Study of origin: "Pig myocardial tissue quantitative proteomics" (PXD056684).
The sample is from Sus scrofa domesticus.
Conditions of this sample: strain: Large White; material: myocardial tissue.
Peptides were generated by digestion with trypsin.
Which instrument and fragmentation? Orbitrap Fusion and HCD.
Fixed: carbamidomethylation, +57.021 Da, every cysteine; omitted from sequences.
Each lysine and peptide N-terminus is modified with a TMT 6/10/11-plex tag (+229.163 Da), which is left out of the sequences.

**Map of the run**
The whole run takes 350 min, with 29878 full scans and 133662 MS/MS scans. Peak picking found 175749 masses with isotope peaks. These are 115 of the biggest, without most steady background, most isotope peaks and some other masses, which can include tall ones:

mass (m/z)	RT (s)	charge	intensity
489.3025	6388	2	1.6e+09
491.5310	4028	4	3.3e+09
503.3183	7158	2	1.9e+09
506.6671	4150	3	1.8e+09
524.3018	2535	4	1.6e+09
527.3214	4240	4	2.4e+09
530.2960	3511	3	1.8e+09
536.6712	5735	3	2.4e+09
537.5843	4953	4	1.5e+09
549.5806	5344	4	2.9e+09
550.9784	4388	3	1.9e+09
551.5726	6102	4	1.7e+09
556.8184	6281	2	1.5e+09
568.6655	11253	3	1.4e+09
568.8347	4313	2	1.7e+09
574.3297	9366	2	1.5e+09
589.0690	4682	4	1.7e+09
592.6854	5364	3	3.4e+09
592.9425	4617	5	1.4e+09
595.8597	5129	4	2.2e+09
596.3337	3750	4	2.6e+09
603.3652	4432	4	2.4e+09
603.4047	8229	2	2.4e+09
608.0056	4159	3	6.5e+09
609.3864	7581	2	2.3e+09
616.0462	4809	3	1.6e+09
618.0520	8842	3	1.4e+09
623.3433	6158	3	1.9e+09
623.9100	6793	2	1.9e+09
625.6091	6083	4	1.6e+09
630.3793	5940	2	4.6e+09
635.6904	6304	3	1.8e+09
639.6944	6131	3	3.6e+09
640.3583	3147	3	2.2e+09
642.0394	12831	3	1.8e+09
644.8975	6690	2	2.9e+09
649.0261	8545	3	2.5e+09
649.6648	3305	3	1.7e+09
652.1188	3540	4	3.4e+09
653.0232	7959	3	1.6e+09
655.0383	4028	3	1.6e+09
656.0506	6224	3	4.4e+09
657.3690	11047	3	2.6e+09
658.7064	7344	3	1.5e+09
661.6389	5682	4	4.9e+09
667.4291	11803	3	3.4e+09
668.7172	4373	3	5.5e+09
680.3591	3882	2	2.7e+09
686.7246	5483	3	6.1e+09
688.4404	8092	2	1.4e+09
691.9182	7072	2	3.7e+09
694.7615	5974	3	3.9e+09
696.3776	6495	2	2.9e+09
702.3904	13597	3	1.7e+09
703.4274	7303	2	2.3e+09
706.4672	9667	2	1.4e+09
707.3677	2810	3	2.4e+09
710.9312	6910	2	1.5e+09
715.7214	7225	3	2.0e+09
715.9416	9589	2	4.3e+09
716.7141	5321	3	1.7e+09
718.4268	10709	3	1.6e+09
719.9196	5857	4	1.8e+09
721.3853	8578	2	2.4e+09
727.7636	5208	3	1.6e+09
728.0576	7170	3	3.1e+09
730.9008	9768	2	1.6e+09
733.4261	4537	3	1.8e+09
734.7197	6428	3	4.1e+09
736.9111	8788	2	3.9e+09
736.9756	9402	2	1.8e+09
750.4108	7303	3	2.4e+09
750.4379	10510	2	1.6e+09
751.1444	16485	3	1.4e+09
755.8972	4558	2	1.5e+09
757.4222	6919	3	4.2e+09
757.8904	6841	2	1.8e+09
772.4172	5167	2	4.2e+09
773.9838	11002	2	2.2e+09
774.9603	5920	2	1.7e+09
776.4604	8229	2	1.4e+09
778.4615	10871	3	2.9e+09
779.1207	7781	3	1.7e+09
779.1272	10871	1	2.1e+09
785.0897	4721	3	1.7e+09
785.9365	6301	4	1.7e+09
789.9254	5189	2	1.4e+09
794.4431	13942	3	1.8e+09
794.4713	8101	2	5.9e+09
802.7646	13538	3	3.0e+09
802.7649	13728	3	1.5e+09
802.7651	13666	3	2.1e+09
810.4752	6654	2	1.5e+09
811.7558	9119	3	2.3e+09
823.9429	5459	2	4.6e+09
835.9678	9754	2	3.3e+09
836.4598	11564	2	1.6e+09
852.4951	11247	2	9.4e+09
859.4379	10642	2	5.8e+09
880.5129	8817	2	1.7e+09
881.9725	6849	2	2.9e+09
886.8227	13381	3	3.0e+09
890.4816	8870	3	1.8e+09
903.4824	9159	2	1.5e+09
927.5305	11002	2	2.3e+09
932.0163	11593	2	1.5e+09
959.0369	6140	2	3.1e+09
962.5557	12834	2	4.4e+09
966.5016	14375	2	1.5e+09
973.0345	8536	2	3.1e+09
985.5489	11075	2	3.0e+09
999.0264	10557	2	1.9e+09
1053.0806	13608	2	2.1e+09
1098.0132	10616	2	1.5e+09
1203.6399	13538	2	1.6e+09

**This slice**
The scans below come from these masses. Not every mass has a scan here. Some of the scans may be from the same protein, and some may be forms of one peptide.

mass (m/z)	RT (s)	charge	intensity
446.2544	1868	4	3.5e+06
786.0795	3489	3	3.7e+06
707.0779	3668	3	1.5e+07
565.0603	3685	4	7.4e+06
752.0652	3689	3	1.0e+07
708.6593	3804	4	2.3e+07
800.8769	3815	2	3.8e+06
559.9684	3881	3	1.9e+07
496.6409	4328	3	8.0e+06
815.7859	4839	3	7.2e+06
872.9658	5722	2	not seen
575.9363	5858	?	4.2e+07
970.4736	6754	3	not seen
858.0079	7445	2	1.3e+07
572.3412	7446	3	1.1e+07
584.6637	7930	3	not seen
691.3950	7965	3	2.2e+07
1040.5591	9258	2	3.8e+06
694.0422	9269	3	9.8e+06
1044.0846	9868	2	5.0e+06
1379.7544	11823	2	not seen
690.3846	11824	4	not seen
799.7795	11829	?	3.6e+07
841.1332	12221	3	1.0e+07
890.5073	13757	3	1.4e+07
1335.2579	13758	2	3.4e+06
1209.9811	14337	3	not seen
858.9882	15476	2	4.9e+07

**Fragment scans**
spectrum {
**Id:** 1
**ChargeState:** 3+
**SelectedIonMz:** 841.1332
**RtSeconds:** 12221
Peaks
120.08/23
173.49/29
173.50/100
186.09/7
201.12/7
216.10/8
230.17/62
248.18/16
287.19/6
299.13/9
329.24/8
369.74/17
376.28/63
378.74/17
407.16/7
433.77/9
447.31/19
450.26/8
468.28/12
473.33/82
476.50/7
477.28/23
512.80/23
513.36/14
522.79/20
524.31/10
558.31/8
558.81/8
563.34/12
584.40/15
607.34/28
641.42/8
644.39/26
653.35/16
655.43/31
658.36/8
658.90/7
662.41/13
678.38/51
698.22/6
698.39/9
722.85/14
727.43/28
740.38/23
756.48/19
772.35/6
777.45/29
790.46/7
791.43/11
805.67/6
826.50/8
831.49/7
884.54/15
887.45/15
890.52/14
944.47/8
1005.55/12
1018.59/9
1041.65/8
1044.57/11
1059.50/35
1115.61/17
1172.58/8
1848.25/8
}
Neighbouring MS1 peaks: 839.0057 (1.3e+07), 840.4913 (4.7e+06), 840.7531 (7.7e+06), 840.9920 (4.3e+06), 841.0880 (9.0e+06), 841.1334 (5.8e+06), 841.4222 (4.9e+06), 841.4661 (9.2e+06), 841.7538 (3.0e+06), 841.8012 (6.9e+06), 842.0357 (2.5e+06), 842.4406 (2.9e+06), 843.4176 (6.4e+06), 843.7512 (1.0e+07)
Assignment: VIAAATQCALSTSQLVACAK
Estimated confidence: very strong
Fragment annotation:
- y1, 376.28
- y2, 447.31
- y3, 607.34
- y4, 678.38
- y5, 777.45
- y6, 890.52
- y7, 1018.59
- b1, 329.24
- b3, 513.36
- b4, 584.40
- b5, 655.43
- b6, 756.48
- b7, 884.54
- b8, 1044.57
- b9, 1115.61
- tag ion, 230.17

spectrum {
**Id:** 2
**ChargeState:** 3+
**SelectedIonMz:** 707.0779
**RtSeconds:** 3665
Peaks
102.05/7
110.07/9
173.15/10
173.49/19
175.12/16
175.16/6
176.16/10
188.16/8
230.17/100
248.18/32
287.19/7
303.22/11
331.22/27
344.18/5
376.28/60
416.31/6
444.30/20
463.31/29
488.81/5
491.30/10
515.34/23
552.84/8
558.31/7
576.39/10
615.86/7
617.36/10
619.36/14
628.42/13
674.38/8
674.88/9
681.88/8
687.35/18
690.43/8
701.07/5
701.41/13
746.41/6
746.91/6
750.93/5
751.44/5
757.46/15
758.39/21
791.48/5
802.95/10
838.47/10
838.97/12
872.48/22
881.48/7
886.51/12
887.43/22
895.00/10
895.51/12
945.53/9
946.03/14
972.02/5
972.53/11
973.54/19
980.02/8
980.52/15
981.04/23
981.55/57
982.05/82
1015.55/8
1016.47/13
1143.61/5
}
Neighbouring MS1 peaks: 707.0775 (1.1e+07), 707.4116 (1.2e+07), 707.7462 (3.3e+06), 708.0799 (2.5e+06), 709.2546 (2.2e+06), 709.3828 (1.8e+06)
Assignment: TLALEEEQKQDK
Estimated confidence: very strong
Fragment annotation:
- y1, 376.28
- y2, 491.30
- y3, 619.36
- y4^2, 488.81
- y5^2, 552.84
- y6^2, 617.36
- y7^2, 681.88
- y8^2, 746.41
- y9^2, 802.95
- y10^2, 838.47
- y11^2, 895.00
- b1, 331.22
- b2, 444.30
- b3, 515.34
- b4, 628.42
- b5, 757.46
- b6, 886.51
- b7, 1015.55
- b8, 1143.61
- b9^2, 750.93
- b11^2, 872.48
- a1, 303.22
- a2, 416.31
- precursor-H2O^3, 701.07
- precursor-NH3^3, 701.41
- E immonium, 102.05
- tag ion, 230.17
- y8^2 13C, 746.91
- b9^2 13C, 751.44
- y10^2 13C, 838.97
- y11^2 13C, 895.51
Likely interfering peptide: QAEEAEEQANTNLSK/3 at m/z 707.37, with y2 463.31, b3 558.31, y3 576.39, b4 687.35, y4 690.43, b5 758.39, y5 791.48, b6 887.43, b7 1016.47

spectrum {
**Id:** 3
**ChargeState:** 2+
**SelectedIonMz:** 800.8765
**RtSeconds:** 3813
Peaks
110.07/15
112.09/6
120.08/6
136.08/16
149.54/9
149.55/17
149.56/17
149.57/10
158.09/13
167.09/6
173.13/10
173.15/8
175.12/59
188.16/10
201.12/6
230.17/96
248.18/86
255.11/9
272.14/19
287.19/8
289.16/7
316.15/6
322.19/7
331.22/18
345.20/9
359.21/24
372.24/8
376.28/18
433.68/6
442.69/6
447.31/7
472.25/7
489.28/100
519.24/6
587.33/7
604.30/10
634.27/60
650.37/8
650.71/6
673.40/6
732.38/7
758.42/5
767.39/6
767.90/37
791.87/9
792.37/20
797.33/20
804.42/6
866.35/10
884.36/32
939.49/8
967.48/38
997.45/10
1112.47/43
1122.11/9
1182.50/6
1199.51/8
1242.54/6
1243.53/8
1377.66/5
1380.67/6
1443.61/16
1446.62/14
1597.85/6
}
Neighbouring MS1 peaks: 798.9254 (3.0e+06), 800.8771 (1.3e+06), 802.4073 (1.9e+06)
Assignment: ECDYSIDSINR
Estimated confidence: very strong
Fragment annotation:
- y1, 175.12
- y2, 289.16
- y4, 489.28
- y5, 604.30
- y7, 804.42
- y8, 967.48
- y10, 1242.54
- b1, 359.21
- b2, 519.24
- b3, 634.27
- b4, 797.33
- b5, 884.36
- b6, 997.45
- b7, 1112.47
- b8, 1199.51
- y1-NH3, 158.09
- y2-NH3, 272.14
- y4-NH3, 472.25
- b5-H2O, 866.35
- a1, 331.22
- precursor-H2O^2, 791.87
- precursor-NH3^2, 792.37
- internal-SI-CO, 173.13
- internal-SI, 201.12
- internal-SID, 316.15
- R-NH3 immonium, 112.09
- Y immonium, 136.08
- tag ion, 230.17

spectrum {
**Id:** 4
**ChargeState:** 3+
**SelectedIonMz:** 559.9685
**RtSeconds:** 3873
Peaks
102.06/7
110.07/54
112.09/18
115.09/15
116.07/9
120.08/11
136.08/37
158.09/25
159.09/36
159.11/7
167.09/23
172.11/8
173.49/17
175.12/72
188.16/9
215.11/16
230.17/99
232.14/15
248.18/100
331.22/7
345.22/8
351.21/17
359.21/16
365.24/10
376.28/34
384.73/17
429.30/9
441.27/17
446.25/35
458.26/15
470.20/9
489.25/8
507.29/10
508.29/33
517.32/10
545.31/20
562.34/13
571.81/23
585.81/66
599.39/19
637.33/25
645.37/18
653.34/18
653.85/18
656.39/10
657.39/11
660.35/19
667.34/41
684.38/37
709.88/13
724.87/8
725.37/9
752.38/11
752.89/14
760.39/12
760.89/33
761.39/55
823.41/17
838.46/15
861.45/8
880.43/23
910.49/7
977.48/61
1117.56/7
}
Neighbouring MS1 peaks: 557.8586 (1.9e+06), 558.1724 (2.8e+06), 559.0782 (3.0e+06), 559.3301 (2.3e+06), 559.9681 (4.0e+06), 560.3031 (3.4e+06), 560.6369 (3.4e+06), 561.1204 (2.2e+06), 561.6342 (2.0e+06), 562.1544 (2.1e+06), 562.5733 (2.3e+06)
Assignment: ESVRPGWEYIGR
Estimated confidence: very strong
Fragment annotation:
- y1, 175.12
- y2, 232.14
- y3, 345.22
- y4, 508.29
- y5, 637.33
- y6, 823.41
- y7, 880.43
- y8, 977.48
- y8^2, 489.25
- y11^2, 660.35
- b1, 359.21
- b2, 446.25
- b3, 545.31
- b4^2, 351.21
- b8^2, 585.81
- b9^2, 667.34
- y1-NH3, 158.09
- y2-NH3, 215.11
- b4-NH3, 684.38
- b6-NH3, 838.46
- a1, 331.22
- a3, 517.32
- internal-PGWE, 470.20
- E immonium, 102.06
- R-NH3 immonium, 112.09
- Y immonium, 136.08
- W immonium, 159.09
- tag ion, 230.17

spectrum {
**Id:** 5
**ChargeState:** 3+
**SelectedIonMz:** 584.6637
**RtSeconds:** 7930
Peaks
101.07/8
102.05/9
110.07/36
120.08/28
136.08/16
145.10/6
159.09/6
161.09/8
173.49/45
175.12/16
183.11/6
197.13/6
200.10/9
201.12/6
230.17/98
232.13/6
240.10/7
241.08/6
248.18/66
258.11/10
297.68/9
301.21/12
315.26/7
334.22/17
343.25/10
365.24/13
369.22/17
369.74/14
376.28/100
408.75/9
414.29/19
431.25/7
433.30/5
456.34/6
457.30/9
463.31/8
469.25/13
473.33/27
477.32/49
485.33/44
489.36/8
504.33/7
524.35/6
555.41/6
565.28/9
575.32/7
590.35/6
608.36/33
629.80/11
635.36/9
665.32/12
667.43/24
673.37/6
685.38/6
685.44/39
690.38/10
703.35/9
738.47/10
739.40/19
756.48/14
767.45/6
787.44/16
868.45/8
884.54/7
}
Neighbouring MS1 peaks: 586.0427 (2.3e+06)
Assignment: AIAVTAQEMMTK
Estimated confidence: very strong
Fragment annotation:
- y1, 376.28
- y2, 477.32
- y3, 608.36
- y4, 739.40
- y5, 868.45
- b1, 301.21
- b2, 414.29
- b3, 485.33
- b5, 685.44
- b6, 756.48
- b7, 884.54
- y3-H2O, 590.35
- b5-H2O, 667.43
- b6-H2O, 738.47
- Q immonium, 101.07
- E immonium, 102.05
- tag ion, 230.17

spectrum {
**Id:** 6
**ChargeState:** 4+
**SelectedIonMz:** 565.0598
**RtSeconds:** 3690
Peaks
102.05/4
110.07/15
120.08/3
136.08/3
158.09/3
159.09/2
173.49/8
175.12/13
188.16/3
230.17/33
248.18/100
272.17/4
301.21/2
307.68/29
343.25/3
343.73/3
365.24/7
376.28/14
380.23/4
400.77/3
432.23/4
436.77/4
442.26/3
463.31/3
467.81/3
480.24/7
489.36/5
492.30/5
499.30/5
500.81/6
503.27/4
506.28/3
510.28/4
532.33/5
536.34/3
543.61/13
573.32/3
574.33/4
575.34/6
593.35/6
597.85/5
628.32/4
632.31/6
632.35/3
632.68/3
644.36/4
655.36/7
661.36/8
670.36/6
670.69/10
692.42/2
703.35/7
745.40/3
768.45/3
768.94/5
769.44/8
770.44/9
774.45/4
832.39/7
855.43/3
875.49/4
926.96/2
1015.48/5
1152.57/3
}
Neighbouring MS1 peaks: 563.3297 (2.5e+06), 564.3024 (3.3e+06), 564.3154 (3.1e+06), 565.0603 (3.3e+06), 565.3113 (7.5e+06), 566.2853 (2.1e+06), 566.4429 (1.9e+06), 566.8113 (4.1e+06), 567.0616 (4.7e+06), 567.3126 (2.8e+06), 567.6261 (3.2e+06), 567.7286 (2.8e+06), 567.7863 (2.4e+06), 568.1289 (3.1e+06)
Assignment: SDAEAEIDMENSKK picked at isotope +3
Estimated confidence: strong
Fragment annotation:
- y1, 376.28
- y4^2, 467.81
- y5^2, 532.33
- y6^2, 597.85
- y7^2, 655.36
- b2, 432.23
- b3, 503.27
- b4, 632.31
- b5, 703.35
- b6, 832.39
- E immonium, 102.05
- tag ion, 230.17

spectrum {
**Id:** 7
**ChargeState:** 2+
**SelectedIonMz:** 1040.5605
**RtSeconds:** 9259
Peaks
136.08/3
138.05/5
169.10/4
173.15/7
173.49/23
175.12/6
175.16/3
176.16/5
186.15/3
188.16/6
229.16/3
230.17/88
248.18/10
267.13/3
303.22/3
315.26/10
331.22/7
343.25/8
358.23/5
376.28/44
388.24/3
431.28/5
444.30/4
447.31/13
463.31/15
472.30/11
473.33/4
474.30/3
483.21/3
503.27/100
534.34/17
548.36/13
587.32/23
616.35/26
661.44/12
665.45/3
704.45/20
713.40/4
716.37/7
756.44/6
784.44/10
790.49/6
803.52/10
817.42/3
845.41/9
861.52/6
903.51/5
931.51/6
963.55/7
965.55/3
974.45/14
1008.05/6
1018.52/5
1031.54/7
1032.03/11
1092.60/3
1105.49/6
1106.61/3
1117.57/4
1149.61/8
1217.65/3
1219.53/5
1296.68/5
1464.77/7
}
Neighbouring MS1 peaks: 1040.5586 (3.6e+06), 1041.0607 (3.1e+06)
Assignment: TGDLPAFGECVGIASK
Estimated confidence: very strong
Fragment annotation:
- y1, 376.28
- y2, 463.31
- y3, 534.34
- y5, 704.45
- y6, 803.52
- y7, 963.55
- y8, 1092.60
- y9, 1149.61
- y10, 1296.68
- y12, 1464.77
- b1, 331.22
- b2, 388.24
- b3, 503.27
- b4, 616.35
- b5, 713.40
- b6, 784.44
- b7, 931.51
- b9, 1117.57
- a1, 303.22
- a6, 756.44
- a7, 903.51
- internal-PA, 169.10
- tag ion, 230.17
Likely interfering peptide: LEDEEEMNAELTAK/2 at m/z 1040.52, with y2 447.31, b2 472.30, y3 548.36, b3 587.32, y4 661.44, b4 716.37, y5 790.49, b5 845.41, y6 861.52, b6 974.45, b7 1105.49, y8 1106.61, b8 1219.53

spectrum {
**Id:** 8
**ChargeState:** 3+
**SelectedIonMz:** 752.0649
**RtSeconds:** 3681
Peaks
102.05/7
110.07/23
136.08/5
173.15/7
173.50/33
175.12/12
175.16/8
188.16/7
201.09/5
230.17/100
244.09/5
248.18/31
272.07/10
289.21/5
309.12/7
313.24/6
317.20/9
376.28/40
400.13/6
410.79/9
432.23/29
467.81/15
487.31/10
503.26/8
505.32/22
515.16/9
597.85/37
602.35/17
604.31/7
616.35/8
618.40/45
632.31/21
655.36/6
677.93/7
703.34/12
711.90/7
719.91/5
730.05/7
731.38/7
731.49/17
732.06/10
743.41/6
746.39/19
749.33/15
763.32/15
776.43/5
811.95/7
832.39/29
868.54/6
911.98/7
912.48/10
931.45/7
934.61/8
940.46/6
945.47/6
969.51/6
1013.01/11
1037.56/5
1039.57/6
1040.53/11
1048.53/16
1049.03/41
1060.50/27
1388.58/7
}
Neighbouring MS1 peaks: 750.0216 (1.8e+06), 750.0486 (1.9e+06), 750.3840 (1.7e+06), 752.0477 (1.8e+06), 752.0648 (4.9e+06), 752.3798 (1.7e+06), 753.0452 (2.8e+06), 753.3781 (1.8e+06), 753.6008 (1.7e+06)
Assignment: SDAEAEIDMENSKK
Estimated confidence: very strong
Fragment annotation:
- y1, 376.28
- y3^2, 410.79
- y4, 934.61
- y4^2, 467.81
- y6^2, 597.85
- y7^2, 655.36
- y8^2, 711.90
- y9^2, 776.43
- y10^2, 811.95
- y12^2, 911.98
- y13^2, 969.51
- b1, 317.20
- b2, 432.23
- b3, 503.26
- b4, 632.31
- b5, 703.34
- b6, 832.39
- b7, 945.47
- b8, 1060.50
- b13-NH3^2, 931.45
- a1, 289.21
- a4, 604.31
- precursor-NH3^3, 746.39
- E immonium, 102.05
- tag ion, 230.17
- y12^2 13C, 912.48

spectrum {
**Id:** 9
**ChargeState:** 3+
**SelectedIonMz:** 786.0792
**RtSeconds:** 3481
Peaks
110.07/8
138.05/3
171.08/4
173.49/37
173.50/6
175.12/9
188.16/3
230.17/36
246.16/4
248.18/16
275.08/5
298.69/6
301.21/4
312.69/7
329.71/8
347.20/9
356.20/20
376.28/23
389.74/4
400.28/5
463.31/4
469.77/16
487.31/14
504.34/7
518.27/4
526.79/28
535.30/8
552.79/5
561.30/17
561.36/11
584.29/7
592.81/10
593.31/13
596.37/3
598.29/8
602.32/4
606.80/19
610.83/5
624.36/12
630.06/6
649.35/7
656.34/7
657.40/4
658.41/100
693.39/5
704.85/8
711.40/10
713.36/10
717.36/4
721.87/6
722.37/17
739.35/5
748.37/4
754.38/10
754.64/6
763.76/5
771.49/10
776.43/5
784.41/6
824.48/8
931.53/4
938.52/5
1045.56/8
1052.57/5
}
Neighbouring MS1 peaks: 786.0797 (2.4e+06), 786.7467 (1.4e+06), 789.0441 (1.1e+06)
Assignment: AVSHSLNNCVNCLPGQK
Estimated confidence: very strong
Fragment annotation:
- y1, 376.28
- y2, 504.34
- y3, 561.36
- y4, 658.41
- y4^2, 329.71
- y5, 771.49
- y7, 1045.56
- b1, 301.21
- b2, 400.28
- b3, 487.31
- b4, 624.36
- b4^2, 312.69
- b5, 711.40
- b5^2, 356.20
- b6, 824.48
- b7, 938.52
- b7^2, 469.77
- b8, 1052.57
- b8^2, 526.79
- b9^2, 606.80
- b10^2, 656.34
- b11^2, 713.36
- b5-H2O, 693.39
- b5-H2O^2, 347.20
- b8-NH3^2, 518.27
- b9-NH3^2, 598.29
- b11-NH3^2, 704.85
- a4, 596.37
- internal-NC, 275.08
- H immonium, 110.07
- tag ion, 230.17

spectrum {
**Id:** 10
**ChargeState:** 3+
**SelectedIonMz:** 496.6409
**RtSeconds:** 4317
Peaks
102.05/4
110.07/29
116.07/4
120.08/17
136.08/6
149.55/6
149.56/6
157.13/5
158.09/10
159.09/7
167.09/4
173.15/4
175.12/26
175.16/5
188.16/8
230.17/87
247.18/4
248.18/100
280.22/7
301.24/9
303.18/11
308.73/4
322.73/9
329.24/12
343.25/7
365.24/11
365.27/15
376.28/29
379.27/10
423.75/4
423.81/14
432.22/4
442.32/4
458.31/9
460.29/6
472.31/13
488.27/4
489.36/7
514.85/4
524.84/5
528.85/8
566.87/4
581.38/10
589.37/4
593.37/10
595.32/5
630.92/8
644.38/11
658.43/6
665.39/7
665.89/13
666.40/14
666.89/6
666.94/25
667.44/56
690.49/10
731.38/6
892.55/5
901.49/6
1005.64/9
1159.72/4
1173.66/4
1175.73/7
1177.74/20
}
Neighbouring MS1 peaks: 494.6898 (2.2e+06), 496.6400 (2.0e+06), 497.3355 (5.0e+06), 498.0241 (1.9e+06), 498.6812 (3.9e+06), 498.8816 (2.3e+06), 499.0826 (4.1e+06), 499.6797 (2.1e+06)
Assignment: KGIWLEAGR
Estimated confidence: very strong
Fragment annotation:
- y1, 175.12
- y3, 303.18
- y4, 432.22
- y6, 731.38
- y8, 901.49
- b2^2, 322.73
- b3^2, 379.27
- b4^2, 472.31
- b5^2, 528.85
- b6^2, 593.37
- y1-NH3, 158.09
- E immonium, 102.05
- W immonium, 159.09
- tag ion, 230.17

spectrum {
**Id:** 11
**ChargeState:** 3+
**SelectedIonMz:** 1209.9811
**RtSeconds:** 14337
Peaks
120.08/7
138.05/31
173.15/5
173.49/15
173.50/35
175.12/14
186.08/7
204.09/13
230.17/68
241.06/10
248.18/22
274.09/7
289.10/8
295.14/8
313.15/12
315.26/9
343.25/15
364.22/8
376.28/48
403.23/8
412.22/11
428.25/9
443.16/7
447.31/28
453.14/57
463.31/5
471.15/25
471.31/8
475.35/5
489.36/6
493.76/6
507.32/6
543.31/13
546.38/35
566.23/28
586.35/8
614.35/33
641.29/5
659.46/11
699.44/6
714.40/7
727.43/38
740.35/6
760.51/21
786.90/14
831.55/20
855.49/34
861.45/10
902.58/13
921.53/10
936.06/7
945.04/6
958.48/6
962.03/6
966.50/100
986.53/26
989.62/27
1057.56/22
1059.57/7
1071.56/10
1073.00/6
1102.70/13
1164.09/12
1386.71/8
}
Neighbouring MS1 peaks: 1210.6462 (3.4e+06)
Assignment: ANQAIQMACQNLVDPGSSPSQVLSAATIVAK
Estimated confidence: very strong
Fragment annotation:
- y1, 376.28
- y2, 447.31
- y3, 546.38
- y4, 659.46
- y5, 760.51
- y6, 831.55
- y7, 902.58
- y8, 989.62
- y9, 1102.70
- y17^2, 921.53
- b3, 543.31
- b4, 614.35
- b5, 727.43
- b6, 855.49
- b7, 986.53
- b8, 1057.56
- a4, 586.35
- a5, 699.44
- internal-PSQ-H2O, 295.14
- internal-PSQ, 313.15
- internal-PSQV, 412.22
- internal-SQVL, 428.25
- tag ion, 230.17

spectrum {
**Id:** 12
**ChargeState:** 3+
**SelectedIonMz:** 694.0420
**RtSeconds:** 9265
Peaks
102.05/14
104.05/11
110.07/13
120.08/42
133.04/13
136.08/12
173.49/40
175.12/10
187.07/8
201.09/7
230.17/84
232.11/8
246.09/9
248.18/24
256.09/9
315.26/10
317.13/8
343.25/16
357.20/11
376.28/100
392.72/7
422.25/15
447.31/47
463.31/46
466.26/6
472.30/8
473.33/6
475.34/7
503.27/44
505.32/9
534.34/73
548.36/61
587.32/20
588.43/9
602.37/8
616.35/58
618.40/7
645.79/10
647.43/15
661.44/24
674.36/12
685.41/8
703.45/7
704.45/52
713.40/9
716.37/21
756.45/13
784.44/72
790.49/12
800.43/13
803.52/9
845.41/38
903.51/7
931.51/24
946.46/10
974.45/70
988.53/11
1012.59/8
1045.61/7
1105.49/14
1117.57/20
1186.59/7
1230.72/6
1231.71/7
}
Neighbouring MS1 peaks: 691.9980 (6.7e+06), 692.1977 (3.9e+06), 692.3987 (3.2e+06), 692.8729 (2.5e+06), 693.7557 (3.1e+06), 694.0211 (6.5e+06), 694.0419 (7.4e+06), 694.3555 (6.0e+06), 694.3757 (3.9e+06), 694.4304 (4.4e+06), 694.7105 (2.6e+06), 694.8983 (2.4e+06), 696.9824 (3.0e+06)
Same neutral mass as scan 7, at another charge and at about the same time. Recurring here: scan 7's b6, b7, b9, y1, y2, y3, y5 and y6.
Assignment: TGDLPAFGECVGIASK
Estimated confidence: very strong
Fragment annotation:
- y1, 376.28
- y2, 463.31
- y3, 534.34
- y4, 647.43
- y5, 704.45
- y6, 803.52
- b3, 503.27
- b4, 616.35
- b5, 713.40
- b6, 784.44
- b7, 931.51
- b8, 988.53
- b9, 1117.57
- a5, 685.41
- a6, 756.45
- a7, 903.51
- internal-GE, 187.07
- internal-CVG, 317.13
- E immonium, 102.05
- F immonium, 120.08
- C(cam) immonium, 133.04
- tag ion, 230.17
Likely interfering peptide: LEDEEEMNAELTAK/3 at m/z 694.02, with y2 447.31, b2 472.30, y3 548.36, b3 587.32, y4 661.44, b4 716.37, y5 790.49, b5 845.41, b6 974.45, b7 1105.49

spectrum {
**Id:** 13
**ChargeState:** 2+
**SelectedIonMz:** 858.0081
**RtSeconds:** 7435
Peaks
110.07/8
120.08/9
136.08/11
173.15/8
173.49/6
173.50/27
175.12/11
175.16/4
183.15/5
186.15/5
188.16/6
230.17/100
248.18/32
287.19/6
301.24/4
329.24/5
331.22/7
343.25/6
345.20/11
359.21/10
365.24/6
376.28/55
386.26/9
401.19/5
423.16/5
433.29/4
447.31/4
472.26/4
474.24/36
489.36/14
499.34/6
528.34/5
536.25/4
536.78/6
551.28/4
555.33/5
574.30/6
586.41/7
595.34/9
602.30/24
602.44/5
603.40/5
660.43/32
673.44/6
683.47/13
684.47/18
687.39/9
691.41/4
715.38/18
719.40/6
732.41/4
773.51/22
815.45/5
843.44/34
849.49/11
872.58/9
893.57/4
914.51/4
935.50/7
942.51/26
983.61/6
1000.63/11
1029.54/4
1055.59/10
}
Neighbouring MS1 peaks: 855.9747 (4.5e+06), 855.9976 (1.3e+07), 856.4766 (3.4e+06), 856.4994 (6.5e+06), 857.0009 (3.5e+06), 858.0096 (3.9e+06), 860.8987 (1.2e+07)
Assignment: EDQIQVIGNLK
Estimated confidence: very strong
Fragment annotation:
- y1, 376.28
- y2, 489.36
- y3, 603.40
- y4, 660.43
- y5, 773.51
- y6, 872.58
- y7, 1000.63
- b1, 359.21
- b2, 474.24
- b3, 602.30
- b4, 715.38
- b5, 843.44
- b6, 942.51
- b7, 1055.59
- y7-NH3, 983.61
- a1, 331.22
- a3, 574.30
- a4, 687.39
- a5, 815.45
- a6, 914.51
- precursor-NH3^2, 849.49
- tag ion, 230.17

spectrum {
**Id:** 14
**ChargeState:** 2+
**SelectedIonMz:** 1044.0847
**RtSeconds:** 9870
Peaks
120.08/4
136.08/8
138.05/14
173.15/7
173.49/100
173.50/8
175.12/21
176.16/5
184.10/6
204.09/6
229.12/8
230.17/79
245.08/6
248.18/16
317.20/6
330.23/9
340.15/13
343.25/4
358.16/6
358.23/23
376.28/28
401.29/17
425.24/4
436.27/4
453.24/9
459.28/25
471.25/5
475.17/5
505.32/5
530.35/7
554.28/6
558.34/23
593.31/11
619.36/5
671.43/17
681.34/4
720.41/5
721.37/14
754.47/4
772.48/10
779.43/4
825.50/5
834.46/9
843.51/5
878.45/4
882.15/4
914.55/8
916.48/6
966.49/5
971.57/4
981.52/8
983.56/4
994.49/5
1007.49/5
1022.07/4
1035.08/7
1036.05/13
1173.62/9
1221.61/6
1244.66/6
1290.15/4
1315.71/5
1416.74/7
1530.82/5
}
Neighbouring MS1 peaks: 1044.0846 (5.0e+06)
Assignment: QTVLTAAGSIGQASGDLLR
Estimated confidence: very strong
Fragment annotation:
- y1, 175.12
- y3, 401.29
- y9, 916.48
- y12, 1173.62
- y13, 1244.66
- y15, 1416.74
- b1, 358.23
- b2, 459.28
- b3, 558.34
- b4, 671.43
- b5, 772.48
- b6, 843.51
- b7, 914.55
- b8, 971.57
- b5-H2O, 754.47
- b6-H2O, 825.50
- a1, 330.23
- a3, 530.35
- precursor-H2O^2, 1035.08
- tag ion, 230.17

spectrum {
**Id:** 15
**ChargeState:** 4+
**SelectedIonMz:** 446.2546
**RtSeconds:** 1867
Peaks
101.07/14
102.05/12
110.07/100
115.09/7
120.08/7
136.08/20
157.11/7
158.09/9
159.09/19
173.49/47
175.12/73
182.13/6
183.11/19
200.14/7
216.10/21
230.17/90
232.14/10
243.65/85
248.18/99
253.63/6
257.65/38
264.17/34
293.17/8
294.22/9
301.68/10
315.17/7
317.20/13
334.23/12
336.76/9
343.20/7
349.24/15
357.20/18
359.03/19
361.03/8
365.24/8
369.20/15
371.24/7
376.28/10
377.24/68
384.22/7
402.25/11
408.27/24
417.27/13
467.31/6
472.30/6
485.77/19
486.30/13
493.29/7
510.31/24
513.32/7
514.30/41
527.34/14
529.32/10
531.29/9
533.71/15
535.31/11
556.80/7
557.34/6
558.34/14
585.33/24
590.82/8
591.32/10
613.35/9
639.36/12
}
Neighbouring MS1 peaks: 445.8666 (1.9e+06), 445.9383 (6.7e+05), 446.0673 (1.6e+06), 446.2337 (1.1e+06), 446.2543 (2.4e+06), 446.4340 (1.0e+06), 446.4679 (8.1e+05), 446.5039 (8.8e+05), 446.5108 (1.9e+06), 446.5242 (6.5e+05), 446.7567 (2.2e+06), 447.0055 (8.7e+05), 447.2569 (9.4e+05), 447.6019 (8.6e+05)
Assignment: FHAQVSQVEPVRR
Estimated confidence: very strong
Fragment annotation:
- y1, 175.12
- y4, 527.34
- y4^2, 264.17
- y8^2, 485.77
- y9^2, 535.31
- b1, 377.24
- b2, 514.30
- b2^2, 257.65
- b3, 585.33
- b3^2, 293.17
- b4^2, 357.20
- y1-H2O, 157.11
- y1-NH3, 158.09
- y4-NH3, 510.31
- y5-NH3, 639.36
- y10-NH3^2, 590.82
- a1, 349.24
- a2, 486.30
- a3, 557.34
- internal-SQ, 216.10
- internal-QVS, 315.17
- Q immonium, 101.07
- E immonium, 102.05
- H immonium, 110.07
- F immonium, 120.08
- tag ion, 230.17
- y10-NH3^2 13C, 591.32

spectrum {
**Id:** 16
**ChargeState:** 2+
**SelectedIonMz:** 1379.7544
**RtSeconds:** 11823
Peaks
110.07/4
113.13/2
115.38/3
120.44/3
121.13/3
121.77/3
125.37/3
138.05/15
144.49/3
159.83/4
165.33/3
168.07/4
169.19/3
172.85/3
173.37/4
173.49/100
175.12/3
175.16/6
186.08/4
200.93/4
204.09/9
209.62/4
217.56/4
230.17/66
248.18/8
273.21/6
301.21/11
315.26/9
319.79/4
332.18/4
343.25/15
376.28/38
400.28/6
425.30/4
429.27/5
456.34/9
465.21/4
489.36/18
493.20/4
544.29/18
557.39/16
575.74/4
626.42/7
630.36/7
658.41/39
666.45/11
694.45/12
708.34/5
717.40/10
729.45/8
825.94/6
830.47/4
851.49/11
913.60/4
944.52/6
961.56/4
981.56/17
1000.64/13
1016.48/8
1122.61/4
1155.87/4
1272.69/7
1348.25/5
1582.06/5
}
Assignment: AVTESINQLITLCTQQAPGQK
Estimated confidence: strong
Fragment annotation:
- y1, 376.28
- y4, 658.41
- y5, 729.45
- b1, 301.21
- b2, 400.28
- b4, 630.36
- b5, 717.40
- b6, 830.47
- b7, 944.52
- a1, 273.21
- tag ion, 230.17

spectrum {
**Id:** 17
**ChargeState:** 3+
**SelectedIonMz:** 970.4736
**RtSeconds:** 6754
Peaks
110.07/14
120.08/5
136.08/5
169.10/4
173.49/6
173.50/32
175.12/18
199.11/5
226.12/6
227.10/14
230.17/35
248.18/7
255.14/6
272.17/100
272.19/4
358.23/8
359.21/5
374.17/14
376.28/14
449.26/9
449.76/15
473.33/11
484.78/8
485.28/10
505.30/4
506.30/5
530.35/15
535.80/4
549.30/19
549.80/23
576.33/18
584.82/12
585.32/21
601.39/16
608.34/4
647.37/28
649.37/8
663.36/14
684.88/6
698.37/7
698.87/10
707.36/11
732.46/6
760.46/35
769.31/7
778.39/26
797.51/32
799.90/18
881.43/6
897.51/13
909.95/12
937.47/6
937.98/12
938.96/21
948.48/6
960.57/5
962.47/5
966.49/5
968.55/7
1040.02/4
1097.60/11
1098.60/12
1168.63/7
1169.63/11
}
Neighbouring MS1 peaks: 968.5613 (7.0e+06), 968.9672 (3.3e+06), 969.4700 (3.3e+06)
Assignment: ERVPEAQTGQASDYGLFLSDEDPR
Estimated confidence: strong
Fragment annotation:
- y1, 175.12
- y2, 272.17
- b1, 359.21
- b10^2, 663.36
- b11^2, 698.87
- b13^2, 799.90
- b14^2, 881.43
- b15^2, 909.95
- b16^2, 966.49
- b17^2, 1040.02
- y2-NH3, 255.14
- F immonium, 120.08
- Y immonium, 136.08
- tag ion, 230.17

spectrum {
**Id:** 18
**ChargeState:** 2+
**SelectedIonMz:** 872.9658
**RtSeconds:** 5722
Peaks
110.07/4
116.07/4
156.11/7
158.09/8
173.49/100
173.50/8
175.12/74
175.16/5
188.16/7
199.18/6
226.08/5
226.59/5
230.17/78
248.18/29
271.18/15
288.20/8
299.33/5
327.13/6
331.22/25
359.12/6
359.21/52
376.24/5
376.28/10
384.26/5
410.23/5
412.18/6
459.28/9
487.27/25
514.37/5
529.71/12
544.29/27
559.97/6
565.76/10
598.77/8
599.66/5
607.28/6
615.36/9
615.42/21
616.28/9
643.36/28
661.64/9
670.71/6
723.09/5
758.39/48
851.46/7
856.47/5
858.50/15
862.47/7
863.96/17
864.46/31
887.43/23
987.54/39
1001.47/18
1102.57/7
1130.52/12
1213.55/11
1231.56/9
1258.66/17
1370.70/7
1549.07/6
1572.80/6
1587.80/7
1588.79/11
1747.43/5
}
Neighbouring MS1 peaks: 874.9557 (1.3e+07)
Assignment: EQGVDENETLLLR
Estimated confidence: very strong
Fragment annotation:
- y1, 175.12
- y2, 288.20
- y4, 514.37
- y5, 615.42
- y7, 858.50
- y8, 987.54
- y9, 1102.57
- y11, 1258.66
- b1, 359.21
- b2, 487.27
- b3, 544.29
- b4, 643.36
- b5, 758.39
- b6, 887.43
- b7, 1001.47
- b8, 1130.52
- b9, 1231.56
- y1-NH3, 158.09
- y2-NH3, 271.18
- y3-NH3, 384.26
- b9-H2O, 1213.55
- a1, 331.22
- a2, 459.28
- a4, 615.36
- precursor-H2O^2, 863.96
- precursor-NH3^2, 864.46
- internal-DEN, 359.12
- tag ion, 230.17

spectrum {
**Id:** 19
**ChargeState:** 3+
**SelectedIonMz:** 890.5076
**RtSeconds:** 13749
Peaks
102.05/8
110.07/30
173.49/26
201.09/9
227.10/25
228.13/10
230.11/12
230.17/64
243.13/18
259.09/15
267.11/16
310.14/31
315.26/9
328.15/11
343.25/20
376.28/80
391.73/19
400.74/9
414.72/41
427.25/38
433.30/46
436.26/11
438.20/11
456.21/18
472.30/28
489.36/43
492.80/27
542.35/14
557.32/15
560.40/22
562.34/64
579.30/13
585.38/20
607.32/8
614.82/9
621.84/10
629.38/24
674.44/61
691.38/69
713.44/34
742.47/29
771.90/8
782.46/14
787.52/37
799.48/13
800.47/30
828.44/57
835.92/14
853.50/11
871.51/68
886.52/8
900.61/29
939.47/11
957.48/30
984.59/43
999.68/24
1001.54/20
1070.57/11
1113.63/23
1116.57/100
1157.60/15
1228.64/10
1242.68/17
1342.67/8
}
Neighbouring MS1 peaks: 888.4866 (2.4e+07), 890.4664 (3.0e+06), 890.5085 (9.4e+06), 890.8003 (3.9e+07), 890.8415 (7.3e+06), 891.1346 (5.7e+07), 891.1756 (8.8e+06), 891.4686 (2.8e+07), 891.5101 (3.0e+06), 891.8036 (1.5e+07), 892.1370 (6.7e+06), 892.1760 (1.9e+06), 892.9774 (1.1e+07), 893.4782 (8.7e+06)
Assignment: LGAASLGSDDPETQVVLINAIK
Estimated confidence: very strong
Fragment annotation:
- y1, 376.28
- y2, 489.36
- y3, 560.40
- y4, 674.44
- y5, 787.52
- y6, 900.61
- y7, 999.68
- b1, 343.25
- b4, 542.35
- b5, 629.38
- b6, 742.47
- b7, 799.48
- b8, 886.52
- b9, 1001.54
- b10, 1116.57
- b12, 1342.67
- a1, 315.26
- internal-AAS, 230.11
- internal-PET-H2O, 310.14
- internal-PET, 328.15
- internal-PETQ, 456.21
- E immonium, 102.05
- tag ion, 230.17

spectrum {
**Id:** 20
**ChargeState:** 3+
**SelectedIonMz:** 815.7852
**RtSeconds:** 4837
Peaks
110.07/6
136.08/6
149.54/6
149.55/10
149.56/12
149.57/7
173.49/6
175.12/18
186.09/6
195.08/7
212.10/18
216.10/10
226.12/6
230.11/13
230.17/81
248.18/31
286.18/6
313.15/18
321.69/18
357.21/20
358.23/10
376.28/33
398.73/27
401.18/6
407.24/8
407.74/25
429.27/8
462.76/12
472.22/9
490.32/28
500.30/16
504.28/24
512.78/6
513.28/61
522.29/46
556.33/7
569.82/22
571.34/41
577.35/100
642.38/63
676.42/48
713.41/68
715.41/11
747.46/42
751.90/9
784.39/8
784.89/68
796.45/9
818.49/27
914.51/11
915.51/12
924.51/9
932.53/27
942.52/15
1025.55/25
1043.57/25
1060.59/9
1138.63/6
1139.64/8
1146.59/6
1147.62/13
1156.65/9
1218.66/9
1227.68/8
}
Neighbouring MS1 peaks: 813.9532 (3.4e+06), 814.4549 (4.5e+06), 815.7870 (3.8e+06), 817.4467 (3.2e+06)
Assignment: QAAAAATQTIAASQNAAVSNK
Estimated confidence: very strong
Fragment annotation:
- y1, 376.28
- y2, 490.32
- y3, 577.35
- y4, 676.42
- y5, 747.46
- y6, 818.49
- y7, 932.53
- y8, 1060.59
- y9, 1147.62
- y10, 1218.66
- b1, 358.23
- b2, 429.27
- b3, 500.30
- b4, 571.34
- b5, 642.38
- b6, 713.41
- b8, 942.52
- b9, 1043.57
- b10, 1156.65
- b11, 1227.68
- y7-NH3, 915.51
- y8-NH3^2, 522.29
- b7-H2O, 796.45
- b8-H2O, 924.51
- b9-H2O, 1025.55
- b10-H2O, 1138.63
- internal-NA, 186.09
- internal-TQ-H2O, 212.10
- internal-SQ, 216.10
- internal-TQ, 230.11
- internal-TIA, 286.18
- internal-TIAA, 357.21
- internal-ASQN, 401.18
- tag ion, 230.17
- b10-H2O 13C, 1139.64

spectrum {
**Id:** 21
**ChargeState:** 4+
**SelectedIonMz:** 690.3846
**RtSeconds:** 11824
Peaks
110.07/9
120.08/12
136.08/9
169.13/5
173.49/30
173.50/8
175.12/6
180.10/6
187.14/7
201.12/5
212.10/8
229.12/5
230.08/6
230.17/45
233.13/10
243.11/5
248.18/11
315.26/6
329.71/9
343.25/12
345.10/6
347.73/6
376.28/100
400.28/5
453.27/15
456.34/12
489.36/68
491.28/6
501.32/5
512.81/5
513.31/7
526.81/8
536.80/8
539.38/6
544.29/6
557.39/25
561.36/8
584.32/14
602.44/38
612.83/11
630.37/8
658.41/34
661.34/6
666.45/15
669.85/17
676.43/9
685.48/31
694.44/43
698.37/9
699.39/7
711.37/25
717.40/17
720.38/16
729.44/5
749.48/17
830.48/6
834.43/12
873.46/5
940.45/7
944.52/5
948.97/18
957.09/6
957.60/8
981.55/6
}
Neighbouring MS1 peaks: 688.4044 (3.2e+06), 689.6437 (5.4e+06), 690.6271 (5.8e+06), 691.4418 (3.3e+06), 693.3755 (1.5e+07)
The same neutral mass as scan 16, in a different charge state and at about the same time. The peaks in common include that scan's b2, b4, b5, b6, b7, y1, y4 and y5.
Assignment: AVTESINQLITLCTQQAPGQK
Estimated confidence: very strong
Fragment annotation:
- y1, 376.28
- y3, 561.36
- y4, 658.41
- y4^2, 329.71
- y5, 729.44
- b2, 400.28
- b3, 501.32
- b4, 630.37
- b5, 717.40
- b6, 830.48
- b7, 944.52
- b5-H2O, 699.39
- tag ion, 230.17

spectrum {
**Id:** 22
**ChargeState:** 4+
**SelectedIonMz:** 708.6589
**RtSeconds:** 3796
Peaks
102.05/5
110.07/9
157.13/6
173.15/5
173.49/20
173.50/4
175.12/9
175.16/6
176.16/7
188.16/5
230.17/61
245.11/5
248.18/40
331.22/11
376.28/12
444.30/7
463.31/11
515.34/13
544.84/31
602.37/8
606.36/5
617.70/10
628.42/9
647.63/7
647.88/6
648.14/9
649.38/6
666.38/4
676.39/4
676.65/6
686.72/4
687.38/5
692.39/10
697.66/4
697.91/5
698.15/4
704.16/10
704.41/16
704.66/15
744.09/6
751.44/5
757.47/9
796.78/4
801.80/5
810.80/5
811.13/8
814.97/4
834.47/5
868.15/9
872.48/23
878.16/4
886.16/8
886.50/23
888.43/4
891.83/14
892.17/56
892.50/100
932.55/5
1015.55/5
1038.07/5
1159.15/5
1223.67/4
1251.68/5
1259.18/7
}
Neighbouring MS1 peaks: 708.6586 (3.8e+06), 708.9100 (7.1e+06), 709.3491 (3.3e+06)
Compared with scan 2, this peptide measures about 712.39 Da heavier. The peaks in common include scan 2's b1, b2, b3, b4, b5, b7 and b11^2. Moved by the same mass, divided by the ion's charge: scan 2's y9^2 to 1159.15 (y13^2 here).
Assignment: TLALEEEQKQDKEKPE
Estimated confidence: very strong
Fragment annotation:
- y2, 245.11
- y3, 602.37
- y5^2, 544.84
- y7^2, 666.38
- y9^3, 606.36
- y10^3, 649.38
- y11^3, 692.39
- y13^2, 1159.15
- y14^3, 796.78
- y15^3, 834.47
- b1, 331.22
- b2, 444.30
- b3, 515.34
- b4, 628.42
- b5, 757.47
- b7, 1015.55
- b10^2, 814.97
- b11^2, 872.48
- b13^3, 744.09
- precursor-H2O^4, 704.16
- precursor-NH3^4, 704.41
- E immonium, 102.05
- tag ion, 230.17
- precursor-NH3^4 13C, 704.66

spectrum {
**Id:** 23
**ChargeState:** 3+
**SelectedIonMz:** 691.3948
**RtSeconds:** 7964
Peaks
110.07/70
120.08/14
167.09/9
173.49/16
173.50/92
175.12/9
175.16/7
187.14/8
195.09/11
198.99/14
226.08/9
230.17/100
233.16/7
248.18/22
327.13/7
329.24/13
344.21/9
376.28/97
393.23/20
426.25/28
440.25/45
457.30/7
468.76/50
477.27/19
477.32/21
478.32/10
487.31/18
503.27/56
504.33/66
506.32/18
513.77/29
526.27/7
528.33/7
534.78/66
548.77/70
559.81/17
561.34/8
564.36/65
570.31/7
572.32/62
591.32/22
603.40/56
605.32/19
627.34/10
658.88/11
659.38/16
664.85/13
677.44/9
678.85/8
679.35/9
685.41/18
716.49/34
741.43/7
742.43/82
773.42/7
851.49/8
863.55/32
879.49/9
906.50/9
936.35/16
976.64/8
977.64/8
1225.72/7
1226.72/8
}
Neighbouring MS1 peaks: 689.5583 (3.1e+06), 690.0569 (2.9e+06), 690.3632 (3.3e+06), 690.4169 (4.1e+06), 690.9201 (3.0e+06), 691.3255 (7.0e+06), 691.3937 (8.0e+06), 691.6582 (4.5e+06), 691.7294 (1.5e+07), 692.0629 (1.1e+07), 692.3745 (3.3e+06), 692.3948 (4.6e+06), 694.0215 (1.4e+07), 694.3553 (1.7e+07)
Assignment: VQDLGHGCIFLVQK
Estimated confidence: very strong
Fragment annotation:
- y1, 376.28
- y2, 504.33
- y3, 603.40
- y4, 716.49
- y5, 863.55
- y6, 976.64
- b1, 329.24
- b2, 457.30
- b3, 572.32
- b4, 685.41
- b5, 742.43
- b6, 879.49
- b6^2, 440.25
- b7^2, 468.76
- b8^2, 548.77
- b9^2, 605.32
- b10^2, 678.85
- y2-NH3, 487.31
- a6, 851.49
- internal-GH-CO, 167.09
- internal-GH, 195.09
- H immonium, 110.07
- F immonium, 120.08
- tag ion, 230.17
- b10^2 13C, 679.35
- y6 13C, 977.64

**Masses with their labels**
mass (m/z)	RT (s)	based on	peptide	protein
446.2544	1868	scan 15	FHAQVSQVEPVRR	HHATL
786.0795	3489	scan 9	AVSHSLNNCVNCLPGQK	TLN2
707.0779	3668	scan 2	TLALEEEQKQDK	HHATL
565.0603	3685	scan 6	SDAEAEIDMENSKK picked at isotope +3	TLN2
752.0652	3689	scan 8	SDAEAEIDMENSKK	TLN2
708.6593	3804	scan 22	TLALEEEQKQDKEKPE	HHATL
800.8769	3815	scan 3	ECDYSIDSINR	TLN2
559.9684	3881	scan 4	ESVRPGWEYIGR	HHATL
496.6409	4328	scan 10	KGIWLEAGR	TLN2
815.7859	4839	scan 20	QAAAAATQTIAASQNAAVSNK	TLN2
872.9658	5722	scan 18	EQGVDENETLLLR	TLN2
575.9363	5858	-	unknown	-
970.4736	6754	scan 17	ERVPEAQTGQASDYGLFLSDEDPR	TLN2
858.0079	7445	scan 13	EDQIQVIGNLK	TLN2
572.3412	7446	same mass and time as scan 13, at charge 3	EDQIQVIGNLK	TLN2
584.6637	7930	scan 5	AIAVTAQEMMTK	TLN2
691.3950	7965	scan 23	VQDLGHGCIFLVQK	TLN2
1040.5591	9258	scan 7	TGDLPAFGECVGIASK	TLN2
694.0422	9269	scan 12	TGDLPAFGECVGIASK	TLN2
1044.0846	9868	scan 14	QTVLTAAGSIGQASGDLLR	TLN2
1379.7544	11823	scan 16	AVTESINQLITLCTQQAPGQK	TLN2
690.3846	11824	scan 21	AVTESINQLITLCTQQAPGQK	TLN2
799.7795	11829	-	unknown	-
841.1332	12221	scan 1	VIAAATQCALSTSQLVACAK	TLN2
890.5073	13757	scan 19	LGAASLGSDDPETQVVLINAIK	TLN2
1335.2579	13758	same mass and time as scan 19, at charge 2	LGAASLGSDDPETQVVLINAIK	TLN2
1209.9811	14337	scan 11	ANQAIQMACQNLVDPGSSPSQVLSAATIVAK	TLN2
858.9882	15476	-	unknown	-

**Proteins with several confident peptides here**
- Scans 1, 3, 5, 6, 7, 8, 9, 10, 11, 12, 13, 14, 16, 17, 18, 19, 20, 21 and 23: 16 peptides of Talin 2 (TLN2, A0A8D1AWZ4). These scans cover residues 36-68, 184-196, 638-656, 705-724, 845-858, 926-946, 1193-1209, 1298-1308, 1343-1363, 1418-1433, 1472-1502, 1662-1672, 1864-1875, 1921-1934 and 2065-2086 of its 2542 residues.
- Scans 2, 4, 15 and 22: 4 peptides of Hedgehog acyltransferase like (HHATL, A0A8D0W508). These scans cover residues 81-92, 264-276 and 525-540 of its 540 residues.